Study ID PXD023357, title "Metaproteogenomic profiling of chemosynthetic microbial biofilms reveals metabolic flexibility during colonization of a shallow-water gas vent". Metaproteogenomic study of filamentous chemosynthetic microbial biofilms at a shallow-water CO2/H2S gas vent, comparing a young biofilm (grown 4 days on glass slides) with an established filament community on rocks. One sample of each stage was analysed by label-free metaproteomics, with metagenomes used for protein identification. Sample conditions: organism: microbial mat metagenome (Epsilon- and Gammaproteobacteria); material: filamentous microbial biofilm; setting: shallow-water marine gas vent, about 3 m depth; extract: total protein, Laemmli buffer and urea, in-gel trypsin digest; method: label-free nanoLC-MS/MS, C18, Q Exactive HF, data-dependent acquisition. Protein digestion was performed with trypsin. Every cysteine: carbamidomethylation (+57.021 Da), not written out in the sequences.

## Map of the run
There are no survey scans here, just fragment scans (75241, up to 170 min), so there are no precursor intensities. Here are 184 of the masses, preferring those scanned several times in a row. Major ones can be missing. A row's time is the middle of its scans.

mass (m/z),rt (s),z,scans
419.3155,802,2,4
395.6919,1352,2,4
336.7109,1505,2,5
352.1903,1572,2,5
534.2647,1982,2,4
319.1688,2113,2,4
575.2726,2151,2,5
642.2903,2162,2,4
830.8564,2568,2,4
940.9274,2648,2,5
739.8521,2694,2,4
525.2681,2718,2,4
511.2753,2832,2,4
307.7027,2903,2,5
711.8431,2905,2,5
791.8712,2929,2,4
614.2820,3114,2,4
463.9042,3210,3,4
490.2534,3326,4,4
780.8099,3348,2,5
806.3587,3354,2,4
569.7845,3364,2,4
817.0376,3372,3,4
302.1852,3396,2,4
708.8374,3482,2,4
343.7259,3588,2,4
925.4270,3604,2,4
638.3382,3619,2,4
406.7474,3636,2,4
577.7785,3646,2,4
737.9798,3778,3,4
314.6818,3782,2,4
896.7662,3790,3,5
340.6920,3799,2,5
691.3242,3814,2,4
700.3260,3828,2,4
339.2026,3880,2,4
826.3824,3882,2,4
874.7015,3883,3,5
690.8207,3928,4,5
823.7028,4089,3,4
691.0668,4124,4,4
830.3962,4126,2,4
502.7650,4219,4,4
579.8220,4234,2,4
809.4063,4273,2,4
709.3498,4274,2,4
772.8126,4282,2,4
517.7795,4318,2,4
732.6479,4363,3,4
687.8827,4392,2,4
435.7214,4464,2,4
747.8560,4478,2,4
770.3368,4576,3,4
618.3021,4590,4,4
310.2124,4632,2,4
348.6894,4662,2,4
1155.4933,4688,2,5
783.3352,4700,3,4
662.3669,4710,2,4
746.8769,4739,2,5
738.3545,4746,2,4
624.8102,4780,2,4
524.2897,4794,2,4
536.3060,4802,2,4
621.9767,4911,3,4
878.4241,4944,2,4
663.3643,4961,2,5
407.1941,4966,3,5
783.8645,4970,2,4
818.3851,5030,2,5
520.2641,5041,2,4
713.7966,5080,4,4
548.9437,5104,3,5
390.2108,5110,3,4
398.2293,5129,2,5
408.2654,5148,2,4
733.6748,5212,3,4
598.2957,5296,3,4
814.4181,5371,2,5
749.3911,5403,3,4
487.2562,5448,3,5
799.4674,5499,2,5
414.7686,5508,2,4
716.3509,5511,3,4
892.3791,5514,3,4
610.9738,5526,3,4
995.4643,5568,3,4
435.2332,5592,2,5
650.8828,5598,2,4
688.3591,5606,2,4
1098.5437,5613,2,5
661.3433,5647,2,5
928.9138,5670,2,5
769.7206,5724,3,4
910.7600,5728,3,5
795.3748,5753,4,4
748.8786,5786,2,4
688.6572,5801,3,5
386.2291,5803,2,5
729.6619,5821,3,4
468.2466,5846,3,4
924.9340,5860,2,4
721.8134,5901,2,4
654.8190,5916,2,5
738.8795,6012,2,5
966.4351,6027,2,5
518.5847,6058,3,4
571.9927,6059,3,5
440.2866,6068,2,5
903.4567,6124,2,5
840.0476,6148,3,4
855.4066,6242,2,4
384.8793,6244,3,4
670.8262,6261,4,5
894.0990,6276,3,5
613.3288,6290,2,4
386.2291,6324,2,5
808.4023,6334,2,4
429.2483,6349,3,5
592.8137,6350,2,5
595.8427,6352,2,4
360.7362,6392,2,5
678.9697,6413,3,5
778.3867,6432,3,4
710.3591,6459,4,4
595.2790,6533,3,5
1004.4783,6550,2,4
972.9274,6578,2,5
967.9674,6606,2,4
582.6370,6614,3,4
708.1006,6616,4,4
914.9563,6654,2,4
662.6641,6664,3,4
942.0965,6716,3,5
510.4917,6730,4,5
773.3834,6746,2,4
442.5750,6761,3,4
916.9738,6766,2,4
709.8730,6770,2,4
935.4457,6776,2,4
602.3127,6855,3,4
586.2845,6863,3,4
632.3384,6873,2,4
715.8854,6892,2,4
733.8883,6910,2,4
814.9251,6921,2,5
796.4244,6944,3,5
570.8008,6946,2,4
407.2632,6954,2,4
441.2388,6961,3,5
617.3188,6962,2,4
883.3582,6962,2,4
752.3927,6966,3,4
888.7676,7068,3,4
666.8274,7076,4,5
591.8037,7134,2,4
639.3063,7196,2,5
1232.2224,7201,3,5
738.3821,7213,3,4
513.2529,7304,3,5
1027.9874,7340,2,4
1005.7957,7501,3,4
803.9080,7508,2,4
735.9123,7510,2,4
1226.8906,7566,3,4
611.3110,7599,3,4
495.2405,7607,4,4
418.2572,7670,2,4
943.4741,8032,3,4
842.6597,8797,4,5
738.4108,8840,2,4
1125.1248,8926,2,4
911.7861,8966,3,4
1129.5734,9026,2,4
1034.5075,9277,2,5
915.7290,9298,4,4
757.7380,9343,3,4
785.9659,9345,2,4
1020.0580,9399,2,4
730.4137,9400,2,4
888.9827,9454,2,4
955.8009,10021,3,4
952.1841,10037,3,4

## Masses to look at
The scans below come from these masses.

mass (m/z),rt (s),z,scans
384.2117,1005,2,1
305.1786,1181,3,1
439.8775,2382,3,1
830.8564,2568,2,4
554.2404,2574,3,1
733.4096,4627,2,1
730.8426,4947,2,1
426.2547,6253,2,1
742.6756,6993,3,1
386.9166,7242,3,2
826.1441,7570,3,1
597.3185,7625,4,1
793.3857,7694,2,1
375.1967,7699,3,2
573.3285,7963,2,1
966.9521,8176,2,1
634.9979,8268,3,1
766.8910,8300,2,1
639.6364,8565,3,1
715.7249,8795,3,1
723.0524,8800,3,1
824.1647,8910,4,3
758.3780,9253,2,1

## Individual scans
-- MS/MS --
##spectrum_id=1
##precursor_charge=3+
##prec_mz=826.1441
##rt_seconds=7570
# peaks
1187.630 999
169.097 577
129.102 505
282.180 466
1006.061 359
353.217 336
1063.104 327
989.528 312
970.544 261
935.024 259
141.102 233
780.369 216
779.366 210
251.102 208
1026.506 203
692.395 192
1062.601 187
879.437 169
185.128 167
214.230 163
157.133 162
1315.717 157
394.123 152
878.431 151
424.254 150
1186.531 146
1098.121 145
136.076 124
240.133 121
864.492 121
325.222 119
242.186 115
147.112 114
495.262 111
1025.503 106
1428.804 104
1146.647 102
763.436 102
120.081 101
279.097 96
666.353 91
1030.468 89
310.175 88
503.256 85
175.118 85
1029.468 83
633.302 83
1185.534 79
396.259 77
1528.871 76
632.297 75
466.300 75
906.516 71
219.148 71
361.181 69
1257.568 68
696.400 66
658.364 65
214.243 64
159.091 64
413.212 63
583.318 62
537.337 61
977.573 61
Fragment assignments: -
Possible identities: no confident match

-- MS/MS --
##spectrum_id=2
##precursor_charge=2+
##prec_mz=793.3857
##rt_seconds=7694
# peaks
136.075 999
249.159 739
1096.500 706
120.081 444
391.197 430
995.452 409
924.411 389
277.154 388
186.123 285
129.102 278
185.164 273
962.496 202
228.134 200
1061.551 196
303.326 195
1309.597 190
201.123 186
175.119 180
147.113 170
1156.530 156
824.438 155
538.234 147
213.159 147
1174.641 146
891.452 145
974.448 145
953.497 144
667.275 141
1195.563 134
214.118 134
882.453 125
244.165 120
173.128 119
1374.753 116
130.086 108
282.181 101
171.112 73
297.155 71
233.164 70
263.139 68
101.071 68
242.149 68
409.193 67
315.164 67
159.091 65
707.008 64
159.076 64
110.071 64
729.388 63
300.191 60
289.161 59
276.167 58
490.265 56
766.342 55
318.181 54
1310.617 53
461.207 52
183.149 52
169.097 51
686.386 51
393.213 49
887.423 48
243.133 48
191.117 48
Fragment assignments: 147.113 [y1 +K], 409.193 [y3 +MM], 538.234 [y4 +E], 667.275 [y5 +E], 766.342 [y6 +V], 924.411 [y8 +GT], 995.452 [y9 +A], 1096.500 [y10 +T], 1195.563 [y11 +V], 277.154 [b2 +YL], 391.197 [b3 +N], 490.265 [b4 +V], 129.102 [y1-H2O], 130.086 [y1-NH3], 249.159 [a2], 159.076 [GT internal], 173.128 [VT-CO internal], 186.123 [NV-CO internal], 201.123 [VT internal], 214.118 [NV internal], 228.134 [LN internal], 297.155 [NVT-H2O internal], 315.164 [NVT internal], 136.075 [imm. Y]
Possible identities:
#1 YLNVTAGTVEEMMK - 99%

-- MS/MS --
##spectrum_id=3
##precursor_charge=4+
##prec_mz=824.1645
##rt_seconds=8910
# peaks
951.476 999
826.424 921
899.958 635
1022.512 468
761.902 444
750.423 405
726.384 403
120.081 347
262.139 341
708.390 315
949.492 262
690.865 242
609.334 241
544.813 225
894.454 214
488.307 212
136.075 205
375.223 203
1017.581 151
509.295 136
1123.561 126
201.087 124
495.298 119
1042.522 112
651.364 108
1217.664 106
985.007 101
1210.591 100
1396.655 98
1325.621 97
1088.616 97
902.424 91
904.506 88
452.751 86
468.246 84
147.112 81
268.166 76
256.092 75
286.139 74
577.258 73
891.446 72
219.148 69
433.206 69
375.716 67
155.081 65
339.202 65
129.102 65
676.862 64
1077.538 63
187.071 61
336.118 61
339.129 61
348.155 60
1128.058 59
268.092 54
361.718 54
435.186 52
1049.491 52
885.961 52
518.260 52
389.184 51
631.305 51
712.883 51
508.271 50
Fragment assignments: -
Possible identities: none found

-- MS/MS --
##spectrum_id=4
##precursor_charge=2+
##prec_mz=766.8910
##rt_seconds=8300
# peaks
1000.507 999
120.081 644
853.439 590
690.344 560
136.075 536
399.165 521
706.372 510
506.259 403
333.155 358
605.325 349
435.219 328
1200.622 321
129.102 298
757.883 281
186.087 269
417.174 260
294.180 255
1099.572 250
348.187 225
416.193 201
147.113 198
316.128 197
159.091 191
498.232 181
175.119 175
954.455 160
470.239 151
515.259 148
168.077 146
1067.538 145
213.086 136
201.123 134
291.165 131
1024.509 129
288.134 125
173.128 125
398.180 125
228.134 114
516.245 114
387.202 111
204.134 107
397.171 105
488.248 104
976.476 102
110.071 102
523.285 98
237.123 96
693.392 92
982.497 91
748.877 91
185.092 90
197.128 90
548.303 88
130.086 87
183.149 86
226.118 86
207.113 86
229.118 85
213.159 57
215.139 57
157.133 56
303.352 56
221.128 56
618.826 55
Fragment assignments: 147.113 [y1 +K], 204.134 [y2 +G], 291.165 [y3 +S], 348.187 [y4 +G], 435.219 [y5 +S], 548.303 [y6 +L], 605.325 [y7 +G], 706.372 [y8 +T], 853.439 [y9 +F], 1000.507 [y10 +F], 1099.572 [y11 +V], 1200.622 [y12 +T], 186.087 [b2 +QG], 333.155 [b3 +F], 129.102 [y1-H2O], 130.086 [y1-NH3], 982.497 [y10-H2O], 168.077 [b2-H2O], 316.128 [b3-NH3], 416.193 [b4-H2O], 417.174 [b4-NH3], 515.259 [b5-H2O], 516.245 [b5-NH3], 757.883 [precursor-H2O 2+], 173.128 [TV-CO internal], 201.123 [TV internal], 120.081 [imm. F]
Possible identities:
#1 QGFTVFFTGLSGSGK - 99%

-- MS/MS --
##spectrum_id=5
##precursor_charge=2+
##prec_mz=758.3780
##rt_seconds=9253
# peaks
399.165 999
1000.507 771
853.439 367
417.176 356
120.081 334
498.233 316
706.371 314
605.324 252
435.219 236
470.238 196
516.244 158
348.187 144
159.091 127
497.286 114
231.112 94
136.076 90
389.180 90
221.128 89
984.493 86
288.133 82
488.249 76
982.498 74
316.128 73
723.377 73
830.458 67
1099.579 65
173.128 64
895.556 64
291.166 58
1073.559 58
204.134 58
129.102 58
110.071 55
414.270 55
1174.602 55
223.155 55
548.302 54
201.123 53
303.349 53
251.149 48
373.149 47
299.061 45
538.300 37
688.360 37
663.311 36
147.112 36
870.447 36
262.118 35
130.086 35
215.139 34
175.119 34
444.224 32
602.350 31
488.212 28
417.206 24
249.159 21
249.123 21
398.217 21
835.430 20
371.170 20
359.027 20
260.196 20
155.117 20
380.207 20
Compared with scan 4, this peptide measures about 17.03 Da lighter. Recurring here: that scan's y4, y5, y6, y7, y8, y9, y10 and y11. Moved by the same mass: scan 4's b3 to 316.128.
Fragment assignments: 147.112 [y1 +K], 204.134 [y2 +G], 291.166 [y3 +S], 348.187 [y4 +G], 435.219 [y5 +S], 548.302 [y6 +L], 605.324 [y7 +G], 706.371 [y8 +T], 853.439 [y9 +F], 1000.507 [y10 +F], 1099.579 [y11 +V], 316.128 [b3 +[-17.0265]-QGF], 417.176 [b4 +T], 516.244 [b5 +V], 663.311 [b6 +F], 129.102 [y1-H2O], 130.086 [y1-NH3], 417.206 [y5-H2O], 688.360 [y8-H2O], 835.430 [y9-H2O], 982.498 [y10-H2O], 399.165 [b4-H2O], 498.233 [b5-H2O], 288.133 [a3], 389.180 [a4], 488.249 [a5], 173.128 [TV-CO internal], 201.123 [TV internal], 221.128 [FT-CO internal], 231.112 [FT-H2O internal], 249.123 [FT internal], 120.081 [imm. F]
Possible identities:
#1 [-17.0265]-QGFTVFFTGLSGSGK - 99%

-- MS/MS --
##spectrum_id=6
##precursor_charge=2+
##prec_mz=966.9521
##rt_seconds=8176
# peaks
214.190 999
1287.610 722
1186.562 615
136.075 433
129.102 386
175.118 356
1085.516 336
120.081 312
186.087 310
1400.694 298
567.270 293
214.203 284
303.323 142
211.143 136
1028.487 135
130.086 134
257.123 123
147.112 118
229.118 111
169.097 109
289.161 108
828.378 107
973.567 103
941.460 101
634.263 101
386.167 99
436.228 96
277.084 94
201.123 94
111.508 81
Fragment assignments: 175.118 [y1 +R], 289.161 [y2 +N], 436.228 [y3 +F], 567.270 [y4 +M], 828.378 [y6 +NF], 941.460 [y7 +L], 1028.487 [y8 +S], 1085.516 [y9 +G], 1186.562 [y10 +T], 1287.610 [y11 +T], 1400.694 [y12 +L], 186.087 [b2 +NA], 257.123 [b3 +A], 386.167 [b4 +E], 201.123 [SL internal], 277.084 [EM[+15.9949] internal], 120.081 [imm. F]
Possible identities:
#1 NAAEM[+15.9949]LTTGSLNFMFNR - 99%

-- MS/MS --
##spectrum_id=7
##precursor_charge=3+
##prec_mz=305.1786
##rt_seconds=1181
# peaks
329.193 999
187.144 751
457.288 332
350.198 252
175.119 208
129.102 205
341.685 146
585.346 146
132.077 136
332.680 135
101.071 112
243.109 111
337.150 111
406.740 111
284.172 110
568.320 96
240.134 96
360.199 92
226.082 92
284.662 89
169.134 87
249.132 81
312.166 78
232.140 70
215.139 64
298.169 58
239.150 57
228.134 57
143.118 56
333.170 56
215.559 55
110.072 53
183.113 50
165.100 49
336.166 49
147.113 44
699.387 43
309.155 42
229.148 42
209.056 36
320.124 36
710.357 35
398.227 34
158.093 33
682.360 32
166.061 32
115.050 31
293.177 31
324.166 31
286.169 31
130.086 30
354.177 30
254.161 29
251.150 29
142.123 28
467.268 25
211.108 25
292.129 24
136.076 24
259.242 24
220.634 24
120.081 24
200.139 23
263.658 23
Fragment assignments: 175.119 [y1 +R], 232.140 [y2 +G], 329.193 [y3 +P], 165.100 [y3 2+], 457.288 [y4 +K], 229.148 [y4 2+], 699.387 [y6 +NQ], 350.198 [y6 2+], 406.740 [y7 2+ +L], 215.139 [b2 +TL], 158.093 [y1-NH3], 312.166 [y3-NH3], 220.634 [y4-NH3 2+], 682.360 [y6-NH3], 341.685 [y6-NH3 2+], 398.227 [y7-NH3 2+], 187.144 [a2], 200.139 [LN-CO internal], 228.134 [LN internal], 243.109 [NQ internal], 101.071 [imm. Q]
Possible identities:
#1 TLNQKPGR - 99%

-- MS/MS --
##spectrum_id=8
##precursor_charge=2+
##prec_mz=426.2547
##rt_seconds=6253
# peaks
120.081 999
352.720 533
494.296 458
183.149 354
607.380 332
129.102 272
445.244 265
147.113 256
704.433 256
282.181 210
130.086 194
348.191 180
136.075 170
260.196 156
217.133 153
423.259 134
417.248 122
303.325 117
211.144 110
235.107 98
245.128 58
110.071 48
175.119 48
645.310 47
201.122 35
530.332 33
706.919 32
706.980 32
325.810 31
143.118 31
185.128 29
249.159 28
Fragment assignments: 147.113 [y1 +K], 260.196 [y2 +L], 494.296 [y4 +SF], 607.380 [y5 +I], 704.433 [y6 +P], 352.720 [y6 2+], 245.128 [b2 +FP], 445.244 [b4 +IS], 129.102 [y1-H2O], 130.086 [y1-NH3], 217.133 [a2], 417.248 [precursor-H2O 2+], 183.149 [PI-CO internal], 201.122 [IS internal], 211.144 [PI internal], 235.107 [SF internal], 348.191 [ISF internal], 120.081 [imm. F]
Possible identities:
#1 FPISFLK - 95%

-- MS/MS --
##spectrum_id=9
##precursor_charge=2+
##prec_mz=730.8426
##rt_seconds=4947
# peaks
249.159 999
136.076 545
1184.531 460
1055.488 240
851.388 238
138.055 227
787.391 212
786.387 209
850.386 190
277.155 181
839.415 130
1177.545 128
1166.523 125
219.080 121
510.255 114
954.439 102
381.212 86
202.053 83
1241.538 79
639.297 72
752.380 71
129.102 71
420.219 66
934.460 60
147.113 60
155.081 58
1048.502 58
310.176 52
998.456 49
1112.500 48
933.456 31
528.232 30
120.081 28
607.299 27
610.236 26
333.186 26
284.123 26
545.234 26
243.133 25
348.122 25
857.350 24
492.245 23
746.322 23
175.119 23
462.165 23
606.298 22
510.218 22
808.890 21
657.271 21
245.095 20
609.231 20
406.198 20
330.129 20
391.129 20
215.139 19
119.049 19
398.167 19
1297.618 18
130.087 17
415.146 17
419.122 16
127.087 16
Fragment assignments: 147.113 [y1 +K], 310.176 [y2 +Y], 381.212 [y3 +A], 510.255 [y4 +E], 639.297 [y5 +E], 752.380 [y6 +L], 839.415 [y7 +S], 954.439 [y8 +D], 1055.488 [y9 +T], 1184.531 [y10 +E], 1297.618 [y11 +I], 277.155 [b2 +YI], 406.198 [b3 +E], 129.102 [y1-H2O], 130.087 [y1-NH3], 492.245 [y4-H2O], 1166.523 [y10-H2O], 249.159 [a2], 215.139 [IE-CO internal], 243.133 [IE internal], 330.129 [EEA internal], 136.076 [imm. Y]
Possible identities:
#1 YIETDSLEEAYK - 70%
#2 YIETDSIEEAYK - 30%
Looks chimeric with: AM[+15.9949]ENFPM[+15.9949]WSGTR [z=2] - 175.119 [y1], 219.080 [b2], 333.186 [y3], 348.122 [b3], 420.219 [y4], 462.165 [b4], 606.298 [y5], 609.231 [b5], 850.386 [y7]

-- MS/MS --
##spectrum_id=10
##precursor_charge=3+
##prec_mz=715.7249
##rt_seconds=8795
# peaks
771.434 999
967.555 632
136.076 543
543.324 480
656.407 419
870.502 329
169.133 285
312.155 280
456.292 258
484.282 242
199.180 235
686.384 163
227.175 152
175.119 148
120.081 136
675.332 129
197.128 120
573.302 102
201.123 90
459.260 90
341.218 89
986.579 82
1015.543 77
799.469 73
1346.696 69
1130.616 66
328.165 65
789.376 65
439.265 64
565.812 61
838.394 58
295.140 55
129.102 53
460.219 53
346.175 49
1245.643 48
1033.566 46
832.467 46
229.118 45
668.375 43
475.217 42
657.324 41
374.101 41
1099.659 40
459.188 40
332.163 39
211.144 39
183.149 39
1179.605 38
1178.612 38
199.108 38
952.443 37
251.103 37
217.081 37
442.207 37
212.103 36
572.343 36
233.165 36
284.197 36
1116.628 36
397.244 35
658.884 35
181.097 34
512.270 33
Fragment assignments: 175.119 [y1 +R], 456.292 [y4 +PLA], 543.324 [y5 +S], 656.407 [y6 +I], 771.434 [y7 +D], 870.502 [y8 +V], 967.555 [y9 +P], 484.282 [y9 2+], 1130.616 [y10 +Y], 565.812 [y10 2+], 1245.643 [y11 +D], 1346.696 [y12 +T], 227.175 [b2 +LI], 341.218 [b3 +N], 686.384 [b6 +PTF], 799.469 [b7 +I], 1015.543 [b9 +TD], 1178.612 [b10 +Y], 439.265 [y4-NH3], 668.375 [b6-H2O], 199.180 [a2], 169.133 [PV-CO internal], 181.097 [PT-H2O internal], 183.149 [PL-CO internal], 197.128 [PV internal], 199.108 [PT internal], 201.123 [IS internal], 211.144 [PL internal], 212.103 [NP internal], 217.081 [TD internal], 229.118 [DI internal], 312.155 [PVD internal], 328.165 [PTF-H2O internal], 346.175 [PTF internal], 459.260 [PTFI internal], 460.219 [NPTF internal], 475.217 [DYPV internal], 512.270 [PVDIS internal], 675.332 [PTFITD internal], 120.081 [imm. F], 136.076 [imm. Y], 1179.605 [b10 iso1]
Possible identities:
#1 LINPTFITDYPVDISPLAR - 99%

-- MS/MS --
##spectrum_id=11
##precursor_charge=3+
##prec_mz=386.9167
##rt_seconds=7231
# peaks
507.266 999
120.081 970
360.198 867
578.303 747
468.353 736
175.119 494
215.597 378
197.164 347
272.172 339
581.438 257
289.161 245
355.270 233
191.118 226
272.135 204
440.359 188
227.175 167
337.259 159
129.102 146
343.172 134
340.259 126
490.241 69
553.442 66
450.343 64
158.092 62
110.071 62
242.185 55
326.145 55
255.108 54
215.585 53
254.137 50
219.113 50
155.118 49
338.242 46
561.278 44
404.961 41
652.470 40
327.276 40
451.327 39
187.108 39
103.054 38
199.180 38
Fragment assignments: 175.119 [y1 +R], 289.161 [y2 +N], 360.198 [y3 +A], 507.266 [y4 +F], 254.137 [y4 2+], 578.303 [y5 +A], 242.185 [b2 +KL], 355.270 [b3 +L], 468.353 [b4 +I], 581.438 [b5 +I], 652.470 [b6 +A], 158.092 [y1-NH3], 272.135 [y2-NH3], 343.172 [y3-NH3], 490.241 [y4-NH3], 561.278 [y5-NH3], 337.259 [b3-H2O], 338.242 [b3-NH3], 450.343 [b4-H2O], 451.327 [b4-NH3], 327.276 [a3], 440.359 [a4], 553.442 [a5], 191.118 [AF-CO internal], 199.180 [LL-CO internal], 219.113 [AF internal], 227.175 [LL internal], 340.259 [LLI internal], 120.081 [imm. F]
Possible identities:
#1 KLLIIAFANR - 99%

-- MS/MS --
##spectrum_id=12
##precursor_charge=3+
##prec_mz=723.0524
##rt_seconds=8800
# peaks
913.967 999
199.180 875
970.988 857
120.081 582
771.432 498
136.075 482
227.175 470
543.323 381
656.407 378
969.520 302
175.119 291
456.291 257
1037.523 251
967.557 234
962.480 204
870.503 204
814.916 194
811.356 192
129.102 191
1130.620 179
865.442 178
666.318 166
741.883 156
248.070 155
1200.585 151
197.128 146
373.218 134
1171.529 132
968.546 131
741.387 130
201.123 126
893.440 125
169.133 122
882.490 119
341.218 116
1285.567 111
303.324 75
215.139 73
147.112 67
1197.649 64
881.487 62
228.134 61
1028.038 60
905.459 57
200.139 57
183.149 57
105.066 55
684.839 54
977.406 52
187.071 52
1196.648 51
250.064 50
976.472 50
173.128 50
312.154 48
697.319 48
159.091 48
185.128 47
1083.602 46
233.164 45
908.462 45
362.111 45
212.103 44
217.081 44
Relative to scan 10, this peptide measures about 21.98 Da heavier. Shared peaks include scan 10's y1, y4, y5, y6, y7, y8, y9 and y10. Shifted by that mass: scan 10's b9 to 1037.523, b10 to 1200.585.
Fragment assignments: 175.119 [y1 +R], 456.291 [y4 +PLA], 543.323 [y5 +S], 656.407 [y6 +I], 771.432 [y7 +D], 870.503 [y8 +V], 967.557 [y9 +P], 1130.620 [y10 +Y], 684.839 [y12 2+ +TD[+21.9819]], 741.387 [y13 2+ +I], 814.916 [y14 2+ +F], 865.442 [y15 2+ +T], 913.967 [y16 2+ +P], 970.988 [y17 2+ +N], 227.175 [b2 +LI], 341.218 [b3 +N], 1037.523 [b9], 1200.585 [b10 +Y], 905.459 [y16-NH3 2+], 962.480 [y17-NH3 2+], 199.180 [a2], 169.133 [PV-CO internal], 173.128 [IS-CO internal], 185.128 [LA internal], 197.128 [PV internal], 200.139 [IN-CO internal], 201.123 [IS internal], 212.103 [NP internal], 215.139 [IT internal], 228.134 [IN internal], 312.154 [PVD internal], 697.319 [PTFITD[+21.9819] internal], 120.081 [imm. F], 136.075 [imm. Y], 741.883 [y13 2+ iso1]
Possible identities:
#1 LINPTFITDYPVDISPLAR plus a sodium ion in place of a proton (+21.982 Da), site not determined - 90%

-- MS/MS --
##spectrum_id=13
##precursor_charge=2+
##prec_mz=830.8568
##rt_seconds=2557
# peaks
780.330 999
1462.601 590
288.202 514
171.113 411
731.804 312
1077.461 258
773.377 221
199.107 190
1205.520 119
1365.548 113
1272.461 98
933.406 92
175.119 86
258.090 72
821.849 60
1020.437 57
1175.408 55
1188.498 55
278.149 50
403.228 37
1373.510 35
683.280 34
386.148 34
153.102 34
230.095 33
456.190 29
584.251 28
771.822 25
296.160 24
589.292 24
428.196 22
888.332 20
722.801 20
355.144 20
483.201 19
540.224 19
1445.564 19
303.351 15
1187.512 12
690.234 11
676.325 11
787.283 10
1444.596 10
Fragment assignments: 175.119 [y1 +R], 288.202 [y2 +I], 403.228 [y3 +D], 589.292 [y5 +GE], 676.325 [y6 +S], 773.377 [y7 +P], 933.406 [y8 +C], 1020.437 [y9 +S], 1077.461 [y10 +G], 1205.520 [y11 +Q], 1365.548 [y12 +C], 683.280 [y12 2+], 1462.601 [y13 +P], 731.804 [y13 2+], 780.330 [y14 2+ +P], 199.107 [b2 +TP], 296.160 [b3 +P], 456.190 [b4 +C], 584.251 [b5 +Q], 888.332 [b8 +GSC], 1373.510 [b13], 1187.512 [y11-H2O], 1188.498 [y11-NH3], 1444.596 [y13-H2O], 1445.564 [y13-NH3], 722.801 [y13-H2O 2+], 771.822 [y14-NH3 2+], 278.149 [b3-H2O], 171.113 [a2], 428.196 [a4], 821.849 [precursor-H2O 2+], 230.095 [PC-CO internal], 258.090 [PC internal], 355.144 [PPC internal], 386.148 [PCQ internal], 483.201 [PPCQ internal], 540.224 [PPCQG internal], 690.234 [PCQGSC internal]
Possible identities:
#1 TPPCQGSCPSGEDIR - 99%

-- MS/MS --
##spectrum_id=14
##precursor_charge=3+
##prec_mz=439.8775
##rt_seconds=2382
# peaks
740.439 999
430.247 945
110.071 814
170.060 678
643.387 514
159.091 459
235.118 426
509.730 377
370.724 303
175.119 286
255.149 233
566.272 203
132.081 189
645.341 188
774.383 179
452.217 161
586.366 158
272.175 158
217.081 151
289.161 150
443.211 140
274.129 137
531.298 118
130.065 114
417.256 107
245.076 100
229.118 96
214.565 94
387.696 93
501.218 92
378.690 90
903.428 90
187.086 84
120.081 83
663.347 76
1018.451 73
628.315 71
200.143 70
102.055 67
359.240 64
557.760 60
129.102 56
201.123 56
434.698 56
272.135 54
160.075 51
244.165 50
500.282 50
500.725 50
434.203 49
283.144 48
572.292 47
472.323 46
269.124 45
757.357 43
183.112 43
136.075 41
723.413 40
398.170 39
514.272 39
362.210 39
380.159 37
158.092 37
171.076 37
Fragment assignments: -
Possible identities: unassigned

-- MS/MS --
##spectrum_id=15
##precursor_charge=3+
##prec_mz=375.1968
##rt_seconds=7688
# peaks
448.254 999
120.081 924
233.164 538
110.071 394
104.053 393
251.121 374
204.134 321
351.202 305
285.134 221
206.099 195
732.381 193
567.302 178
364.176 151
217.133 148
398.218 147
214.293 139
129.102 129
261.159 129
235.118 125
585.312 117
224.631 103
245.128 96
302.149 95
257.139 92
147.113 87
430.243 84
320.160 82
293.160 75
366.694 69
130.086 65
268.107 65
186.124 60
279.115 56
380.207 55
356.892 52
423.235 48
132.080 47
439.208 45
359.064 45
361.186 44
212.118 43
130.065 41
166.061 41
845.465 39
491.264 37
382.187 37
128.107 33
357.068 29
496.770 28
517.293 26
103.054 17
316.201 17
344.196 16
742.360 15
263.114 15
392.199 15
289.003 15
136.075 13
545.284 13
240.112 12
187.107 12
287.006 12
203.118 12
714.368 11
Fragment assignments: 147.113 [y1 +K], 204.134 [y2 +G], 351.202 [y3 +F], 448.254 [y4 +P], 224.631 [y4 2+], 585.312 [y5 +H], 293.160 [y5 2+], 732.381 [y6 +F], 366.694 [y6 2+], 845.465 [y7 +L], 423.235 [y7 2+], 496.770 [y8 2+ +F], 279.115 [b2 +MF], 392.199 [b3 +L], 129.102 [y1-H2O], 130.086 [y1-NH3], 186.124 [y2-H2O], 187.107 [y2-NH3], 430.243 [y4-H2O], 251.121 [a2], 217.133 [PF-CO internal], 233.164 [FL-CO internal], 235.118 [HP internal], 245.128 [PF internal], 257.139 [FH-CO internal], 261.159 [FL internal], 285.134 [FH internal], 302.149 [PFG internal], 382.187 [FHP internal], 398.218 [LFH internal], 439.208 [HPFG internal], 545.284 [FLFH internal], 104.053 [imm. M], 110.071 [imm. H], 120.081 [imm. F]
Possible identities:
#1 MFLFHPFGK - 99%

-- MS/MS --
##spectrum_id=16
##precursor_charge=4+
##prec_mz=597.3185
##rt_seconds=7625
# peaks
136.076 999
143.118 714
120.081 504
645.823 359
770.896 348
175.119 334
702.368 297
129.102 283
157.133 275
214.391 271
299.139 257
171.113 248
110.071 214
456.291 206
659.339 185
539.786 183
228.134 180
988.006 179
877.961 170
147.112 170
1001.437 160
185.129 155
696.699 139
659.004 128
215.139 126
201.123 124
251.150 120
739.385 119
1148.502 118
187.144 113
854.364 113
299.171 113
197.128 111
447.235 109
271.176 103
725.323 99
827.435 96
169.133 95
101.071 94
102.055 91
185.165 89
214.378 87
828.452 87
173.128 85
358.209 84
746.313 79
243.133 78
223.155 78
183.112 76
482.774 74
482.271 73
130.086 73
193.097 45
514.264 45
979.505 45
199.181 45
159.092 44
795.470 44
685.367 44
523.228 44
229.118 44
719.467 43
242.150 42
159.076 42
Fragment assignments: 175.119 [y1 +R], 719.467 [y5], 482.271 [y7 2+ +ED], 539.786 [y8 2+ +D], 645.823 [y10 2+ +PD], 702.368 [y11 2+ +L], 770.896 [y12 2+ +H], 514.264 [y12 3+], 827.435 [y13 2+ +L], 877.961 [y14 2+ +T], 988.006 [y16 2+ +GY], 659.004 [y16 3+], 696.699 [y17 3+ +L], 739.385 [y19 3+ +GA], 171.113 [b2 +GL], 228.134 [b3 +G], 299.171 [b4 +A], 143.118 [a2], 271.176 [a4], 157.133 [AL-CO internal], 185.129 [AL internal], 187.144 [TL-CO internal], 197.128 [TL-H2O internal], 215.139 [TL internal], 223.155 [LH-CO internal], 242.150 [LGA internal], 251.150 [LH internal], 102.055 [imm. E], 110.071 [imm. H], 120.081 [imm. F], 136.076 [imm. Y], 482.774 [y7 2+ iso1], 659.339 [y16 3+ iso1]
Possible identities:
#1 GLGALGYTLHLPDDEDRFLKR - 99%

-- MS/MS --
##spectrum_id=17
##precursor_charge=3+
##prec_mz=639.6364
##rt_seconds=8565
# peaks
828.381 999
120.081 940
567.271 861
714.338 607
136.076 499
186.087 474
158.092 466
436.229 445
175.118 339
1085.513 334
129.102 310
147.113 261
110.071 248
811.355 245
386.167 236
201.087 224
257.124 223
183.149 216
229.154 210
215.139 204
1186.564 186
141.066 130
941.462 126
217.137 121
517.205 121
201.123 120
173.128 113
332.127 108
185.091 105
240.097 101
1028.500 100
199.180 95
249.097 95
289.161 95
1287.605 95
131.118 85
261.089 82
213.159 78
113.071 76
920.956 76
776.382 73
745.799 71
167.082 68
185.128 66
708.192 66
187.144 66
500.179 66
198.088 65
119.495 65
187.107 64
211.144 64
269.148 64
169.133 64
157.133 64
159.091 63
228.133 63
Against scan 6, this peptide measures about 16.00 Da lighter. Recurring here: scan 6's y3, y4, y6, y7, y8, y9, y10 and y11.
Fragment assignments: 175.118 [y1 +R], 289.161 [y2 +N], 436.229 [y3 +F], 567.271 [y4 +M], 714.338 [y5 +F], 828.381 [y6 +N], 941.462 [y7 +L], 1028.500 [y8 +S], 1085.513 [y9 +G], 1186.564 [y10 +T], 1287.605 [y11 +T], 186.087 [b2 +NA], 257.124 [b3 +A], 386.167 [b4 +E], 517.205 [b5 +M], 811.355 [y6-NH3], 240.097 [b3-NH3], 500.179 [b5-NH3], 158.092 [a2], 173.128 [SL-CO internal], 187.144 [LT-CO internal], 201.087 [AE internal], 201.123 [SL internal], 215.139 [LT internal], 228.133 [LN internal], 261.089 [EM internal], 332.127 [AEM internal], 120.081 [imm. F]
Possible identities:
#1 NAAEMLTTGSLNFMFNR - 99%

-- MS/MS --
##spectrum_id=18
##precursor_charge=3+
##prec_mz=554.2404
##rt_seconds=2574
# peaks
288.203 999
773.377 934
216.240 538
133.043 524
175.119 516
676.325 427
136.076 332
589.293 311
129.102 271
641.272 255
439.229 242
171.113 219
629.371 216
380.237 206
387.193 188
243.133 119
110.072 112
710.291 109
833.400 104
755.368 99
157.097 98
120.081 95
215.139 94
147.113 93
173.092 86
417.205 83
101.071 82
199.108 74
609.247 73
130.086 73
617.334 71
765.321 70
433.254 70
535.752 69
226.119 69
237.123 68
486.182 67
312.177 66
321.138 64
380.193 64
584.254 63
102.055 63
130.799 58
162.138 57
The same neutral mass as scan 13, in a different charge state and at about the same time. Shared peaks include that scan's b2, b5, y1, y2, y5, y6 and y7.
Fragment assignments: 175.119 [y1 +R], 288.203 [y2 +I], 589.293 [y5 +GED], 676.325 [y6 +S], 773.377 [y7 +P], 387.193 [y7 2+], 199.108 [b2 +TP], 584.254 [b5 +PCQ], 641.272 [b6 +G], 755.368 [y7-H2O], 710.291 [b7-H2O], 171.113 [a2], 486.182 [PSGED internal], 101.071 [imm. Q], 102.055 [imm. E], 133.043 [imm. C(cam)]
Possible identities:
#1 TPPCQGSCPSGEDIR - 99%

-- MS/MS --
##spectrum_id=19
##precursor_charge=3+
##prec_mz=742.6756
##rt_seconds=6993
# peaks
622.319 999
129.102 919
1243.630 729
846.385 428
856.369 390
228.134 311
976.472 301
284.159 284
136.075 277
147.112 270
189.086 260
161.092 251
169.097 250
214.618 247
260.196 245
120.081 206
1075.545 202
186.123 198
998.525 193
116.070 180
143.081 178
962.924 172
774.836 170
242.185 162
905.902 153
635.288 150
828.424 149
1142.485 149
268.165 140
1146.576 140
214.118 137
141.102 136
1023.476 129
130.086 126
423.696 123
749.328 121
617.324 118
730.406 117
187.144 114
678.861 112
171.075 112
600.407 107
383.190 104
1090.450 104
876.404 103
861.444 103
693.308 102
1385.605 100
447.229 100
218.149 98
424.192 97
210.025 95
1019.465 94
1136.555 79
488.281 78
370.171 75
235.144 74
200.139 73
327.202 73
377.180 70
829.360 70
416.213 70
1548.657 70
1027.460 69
Fragment assignments: 447.229 [y4], 635.288 [y6 +GM], 749.328 [y7 +N], 846.385 [y8 +P], 423.696 [y8 2+], 1090.450 [y10 +ED], 876.404 [b7], 1023.476 [b8 +F], 1136.555 [b9 +I], 829.360 [y8-NH3], 186.123 [b3-H2O 2+], 120.081 [imm. F]
Possible identities:
#1 FKIDEQDFIEDPNGMNASR - 90%

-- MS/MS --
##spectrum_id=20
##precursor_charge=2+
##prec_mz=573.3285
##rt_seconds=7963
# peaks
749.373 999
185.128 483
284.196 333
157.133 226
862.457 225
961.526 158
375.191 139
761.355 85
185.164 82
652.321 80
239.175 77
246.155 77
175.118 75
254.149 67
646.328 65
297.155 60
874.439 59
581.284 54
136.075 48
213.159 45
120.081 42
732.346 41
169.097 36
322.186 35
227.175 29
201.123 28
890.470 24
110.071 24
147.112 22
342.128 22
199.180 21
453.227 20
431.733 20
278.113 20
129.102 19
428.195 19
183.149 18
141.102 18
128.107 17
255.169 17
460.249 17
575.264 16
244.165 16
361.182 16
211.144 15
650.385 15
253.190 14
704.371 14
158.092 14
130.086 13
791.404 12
Fragment assignments: 175.118 [y1 +R], 322.186 [y2 +F], 453.227 [y3 +M], 581.284 [y4 +Q], 652.321 [y5 +A], 749.373 [y6 +P], 375.191 [y6 2+], 862.457 [y7 +L], 431.733 [y7 2+], 961.526 [y8 +V], 185.128 [b2 +AL], 284.196 [b3 +V], 158.092 [y1-NH3], 732.346 [y6-NH3], 157.133 [a2], 141.102 [PA-CO internal], 169.097 [PA internal], 183.149 [LP-CO internal], 185.164 [LV-CO internal], 211.144 [LP internal], 213.159 [LV internal], 297.155 [PAQ internal], 428.195 [PAQM internal], 575.264 [PAQMF internal], 120.081 [imm. F]
Possible identities:
#1 ALVLPAQMFR - 99%

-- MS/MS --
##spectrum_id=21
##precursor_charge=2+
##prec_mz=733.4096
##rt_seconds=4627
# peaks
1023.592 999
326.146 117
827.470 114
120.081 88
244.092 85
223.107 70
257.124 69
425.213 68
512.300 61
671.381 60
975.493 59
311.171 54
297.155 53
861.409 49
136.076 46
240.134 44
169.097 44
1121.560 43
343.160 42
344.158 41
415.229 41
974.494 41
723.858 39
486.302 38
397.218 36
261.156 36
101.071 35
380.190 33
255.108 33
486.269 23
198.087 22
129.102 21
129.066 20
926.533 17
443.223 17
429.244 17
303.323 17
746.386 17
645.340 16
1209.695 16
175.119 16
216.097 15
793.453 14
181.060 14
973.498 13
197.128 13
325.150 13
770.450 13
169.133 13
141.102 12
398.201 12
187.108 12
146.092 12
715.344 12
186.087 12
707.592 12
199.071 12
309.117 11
Fragment assignments: 175.119 [y1 +R], 486.302 [y4 +PTL], 671.381 [y6 +GQ], 770.450 [y7 +V], 827.470 [y8 +G], 926.533 [y9 +V], 1023.592 [y10 +P], 512.300 [y10 2+], 1209.695 [y12 +SV], 129.066 [b2 +AG], 257.124 [b3 +Q], 344.158 [b4 +S], 443.223 [b5 +V], 326.146 [b4-H2O], 425.213 [b5-H2O], 101.071 [a2], 415.229 [a5], 169.097 [SV-H2O internal], 169.133 [VP-CO internal], 186.087 [GQ internal], 187.108 [SV internal], 197.128 [VP internal], 198.087 [QS-H2O internal], 216.097 [QS internal]
Possible identities:
#1 AGQSVPVGVGQPTLR - 99%

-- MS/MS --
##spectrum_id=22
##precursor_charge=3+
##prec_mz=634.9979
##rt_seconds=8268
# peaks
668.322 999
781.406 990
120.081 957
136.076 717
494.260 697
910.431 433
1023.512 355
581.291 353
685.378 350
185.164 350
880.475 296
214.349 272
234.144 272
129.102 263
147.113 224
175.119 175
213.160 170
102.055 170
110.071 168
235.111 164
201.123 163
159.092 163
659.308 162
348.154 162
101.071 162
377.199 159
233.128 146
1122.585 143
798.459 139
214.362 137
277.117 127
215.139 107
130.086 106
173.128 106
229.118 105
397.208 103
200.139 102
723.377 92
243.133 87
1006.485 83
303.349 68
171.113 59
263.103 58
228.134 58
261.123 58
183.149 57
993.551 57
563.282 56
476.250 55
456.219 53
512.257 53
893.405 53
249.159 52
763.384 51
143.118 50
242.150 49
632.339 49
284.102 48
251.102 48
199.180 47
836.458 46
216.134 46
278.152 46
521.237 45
Fragment assignments: 147.113 [y1 +K], 234.144 [y2 +S], 397.208 [y3 +Y], 494.260 [y4 +P], 581.291 [y5 +S], 668.322 [y6 +S], 781.406 [y7 +I], 880.475 [y8 +V], 993.551 [y9 +L], 521.237 [b4], 261.123 [b4 2+], 910.431 [b7 +LFE], 1023.512 [b8 +L], 512.257 [b8 2+], 1122.585 [b9 +V], 129.102 [y1-H2O], 130.086 [y1-NH3], 216.134 [y2-H2O], 476.250 [y4-H2O], 563.282 [y5-H2O], 893.405 [b7-NH3], 1006.485 [b8-NH3], 251.102 [a2], 173.128 [IS-CO internal], 185.164 [LV-CO internal], 200.139 [NL-CO internal], 201.123 [IS internal], 213.160 [LV internal], 215.139 [EL-CO internal], 228.134 [NL internal], 243.133 [EL internal], 277.117 [FE internal], 348.154 [SPY internal], 102.055 [imm. E], 120.081 [imm. F], 136.076 [imm. Y]
Possible identities:
#1 YDKNLFELVISSPYSK - 99%

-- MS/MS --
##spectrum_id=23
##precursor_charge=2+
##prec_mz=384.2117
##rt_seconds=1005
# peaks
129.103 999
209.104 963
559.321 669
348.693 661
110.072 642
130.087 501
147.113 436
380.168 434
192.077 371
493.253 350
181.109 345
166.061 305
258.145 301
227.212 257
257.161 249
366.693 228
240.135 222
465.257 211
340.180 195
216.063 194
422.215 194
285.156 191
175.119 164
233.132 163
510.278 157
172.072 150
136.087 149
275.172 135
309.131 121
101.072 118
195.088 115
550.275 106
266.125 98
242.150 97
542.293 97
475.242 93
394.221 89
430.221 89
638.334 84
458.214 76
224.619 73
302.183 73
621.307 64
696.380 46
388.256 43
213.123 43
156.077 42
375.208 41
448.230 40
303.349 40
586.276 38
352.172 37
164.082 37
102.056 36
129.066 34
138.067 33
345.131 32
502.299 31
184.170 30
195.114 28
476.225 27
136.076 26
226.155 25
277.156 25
Fragment assignments: 147.113 [y1 +K], 275.172 [y2 +Q], 388.256 [y3 +I], 502.299 [y4 +N], 559.321 [y5 +G], 696.380 [y6 +H], 348.693 [y6 2+], 209.104 [b2 +AH], 266.125 [b3 +G], 380.168 [b4 +N], 493.253 [b5 +I], 621.307 [b6 +Q], 129.103 [y1-H2O], 130.087 [y1-NH3], 257.161 [y2-H2O], 258.145 [y2-NH3], 542.293 [y5-NH3], 340.180 [y6-NH3 2+], 475.242 [b5-H2O], 476.225 [b5-NH3], 181.109 [a2], 352.172 [a4], 465.257 [a5], 375.208 [precursor-H2O 2+], 172.072 [GN internal], 195.088 [HG internal], 242.150 [IQ internal], 285.156 [GNI internal], 309.131 [HGN internal], 422.215 [HGNI internal], 101.072 [imm. Q], 110.072 [imm. H]
Possible identities:
#1 AHGNIQK - 95%

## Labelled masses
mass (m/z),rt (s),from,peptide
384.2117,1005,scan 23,AHGNIQK
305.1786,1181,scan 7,TLNQKPGR
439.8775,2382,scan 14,unlabelled
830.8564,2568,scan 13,TPPCQGSCPSGEDIR
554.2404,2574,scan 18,TPPCQGSCPSGEDIR
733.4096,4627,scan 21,AGQSVPVGVGQPTLR
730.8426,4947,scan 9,YIETDSLEEAYK (I or L uncertain)
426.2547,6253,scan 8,FPISFLK
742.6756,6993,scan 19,FKIDEQDFIEDPNGMNASR
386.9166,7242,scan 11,KLLIIAFANR
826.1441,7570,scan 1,unlabelled
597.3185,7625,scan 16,GLGALGYTLHLPDDEDRFLKR
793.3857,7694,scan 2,YLNVTAGTVEEMMK
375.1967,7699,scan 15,MFLFHPFGK
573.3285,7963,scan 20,ALVLPAQMFR
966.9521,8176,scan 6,NAAEM[+15.9949]LTTGSLNFMFNR
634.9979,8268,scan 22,YDKNLFELVISSPYSK
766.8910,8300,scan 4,QGFTVFFTGLSGSGK
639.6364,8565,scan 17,NAAEMLTTGSLNFMFNR
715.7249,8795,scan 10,LINPTFITDYPVDISPLAR
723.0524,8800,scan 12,LINPTFITDYPVDISPLAR with a sodium ion in place of a proton (+21.982 Da) (unlocalised)
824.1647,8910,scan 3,unlabelled
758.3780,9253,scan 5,[-17.0265]-QGFTVFFTGLSGSGK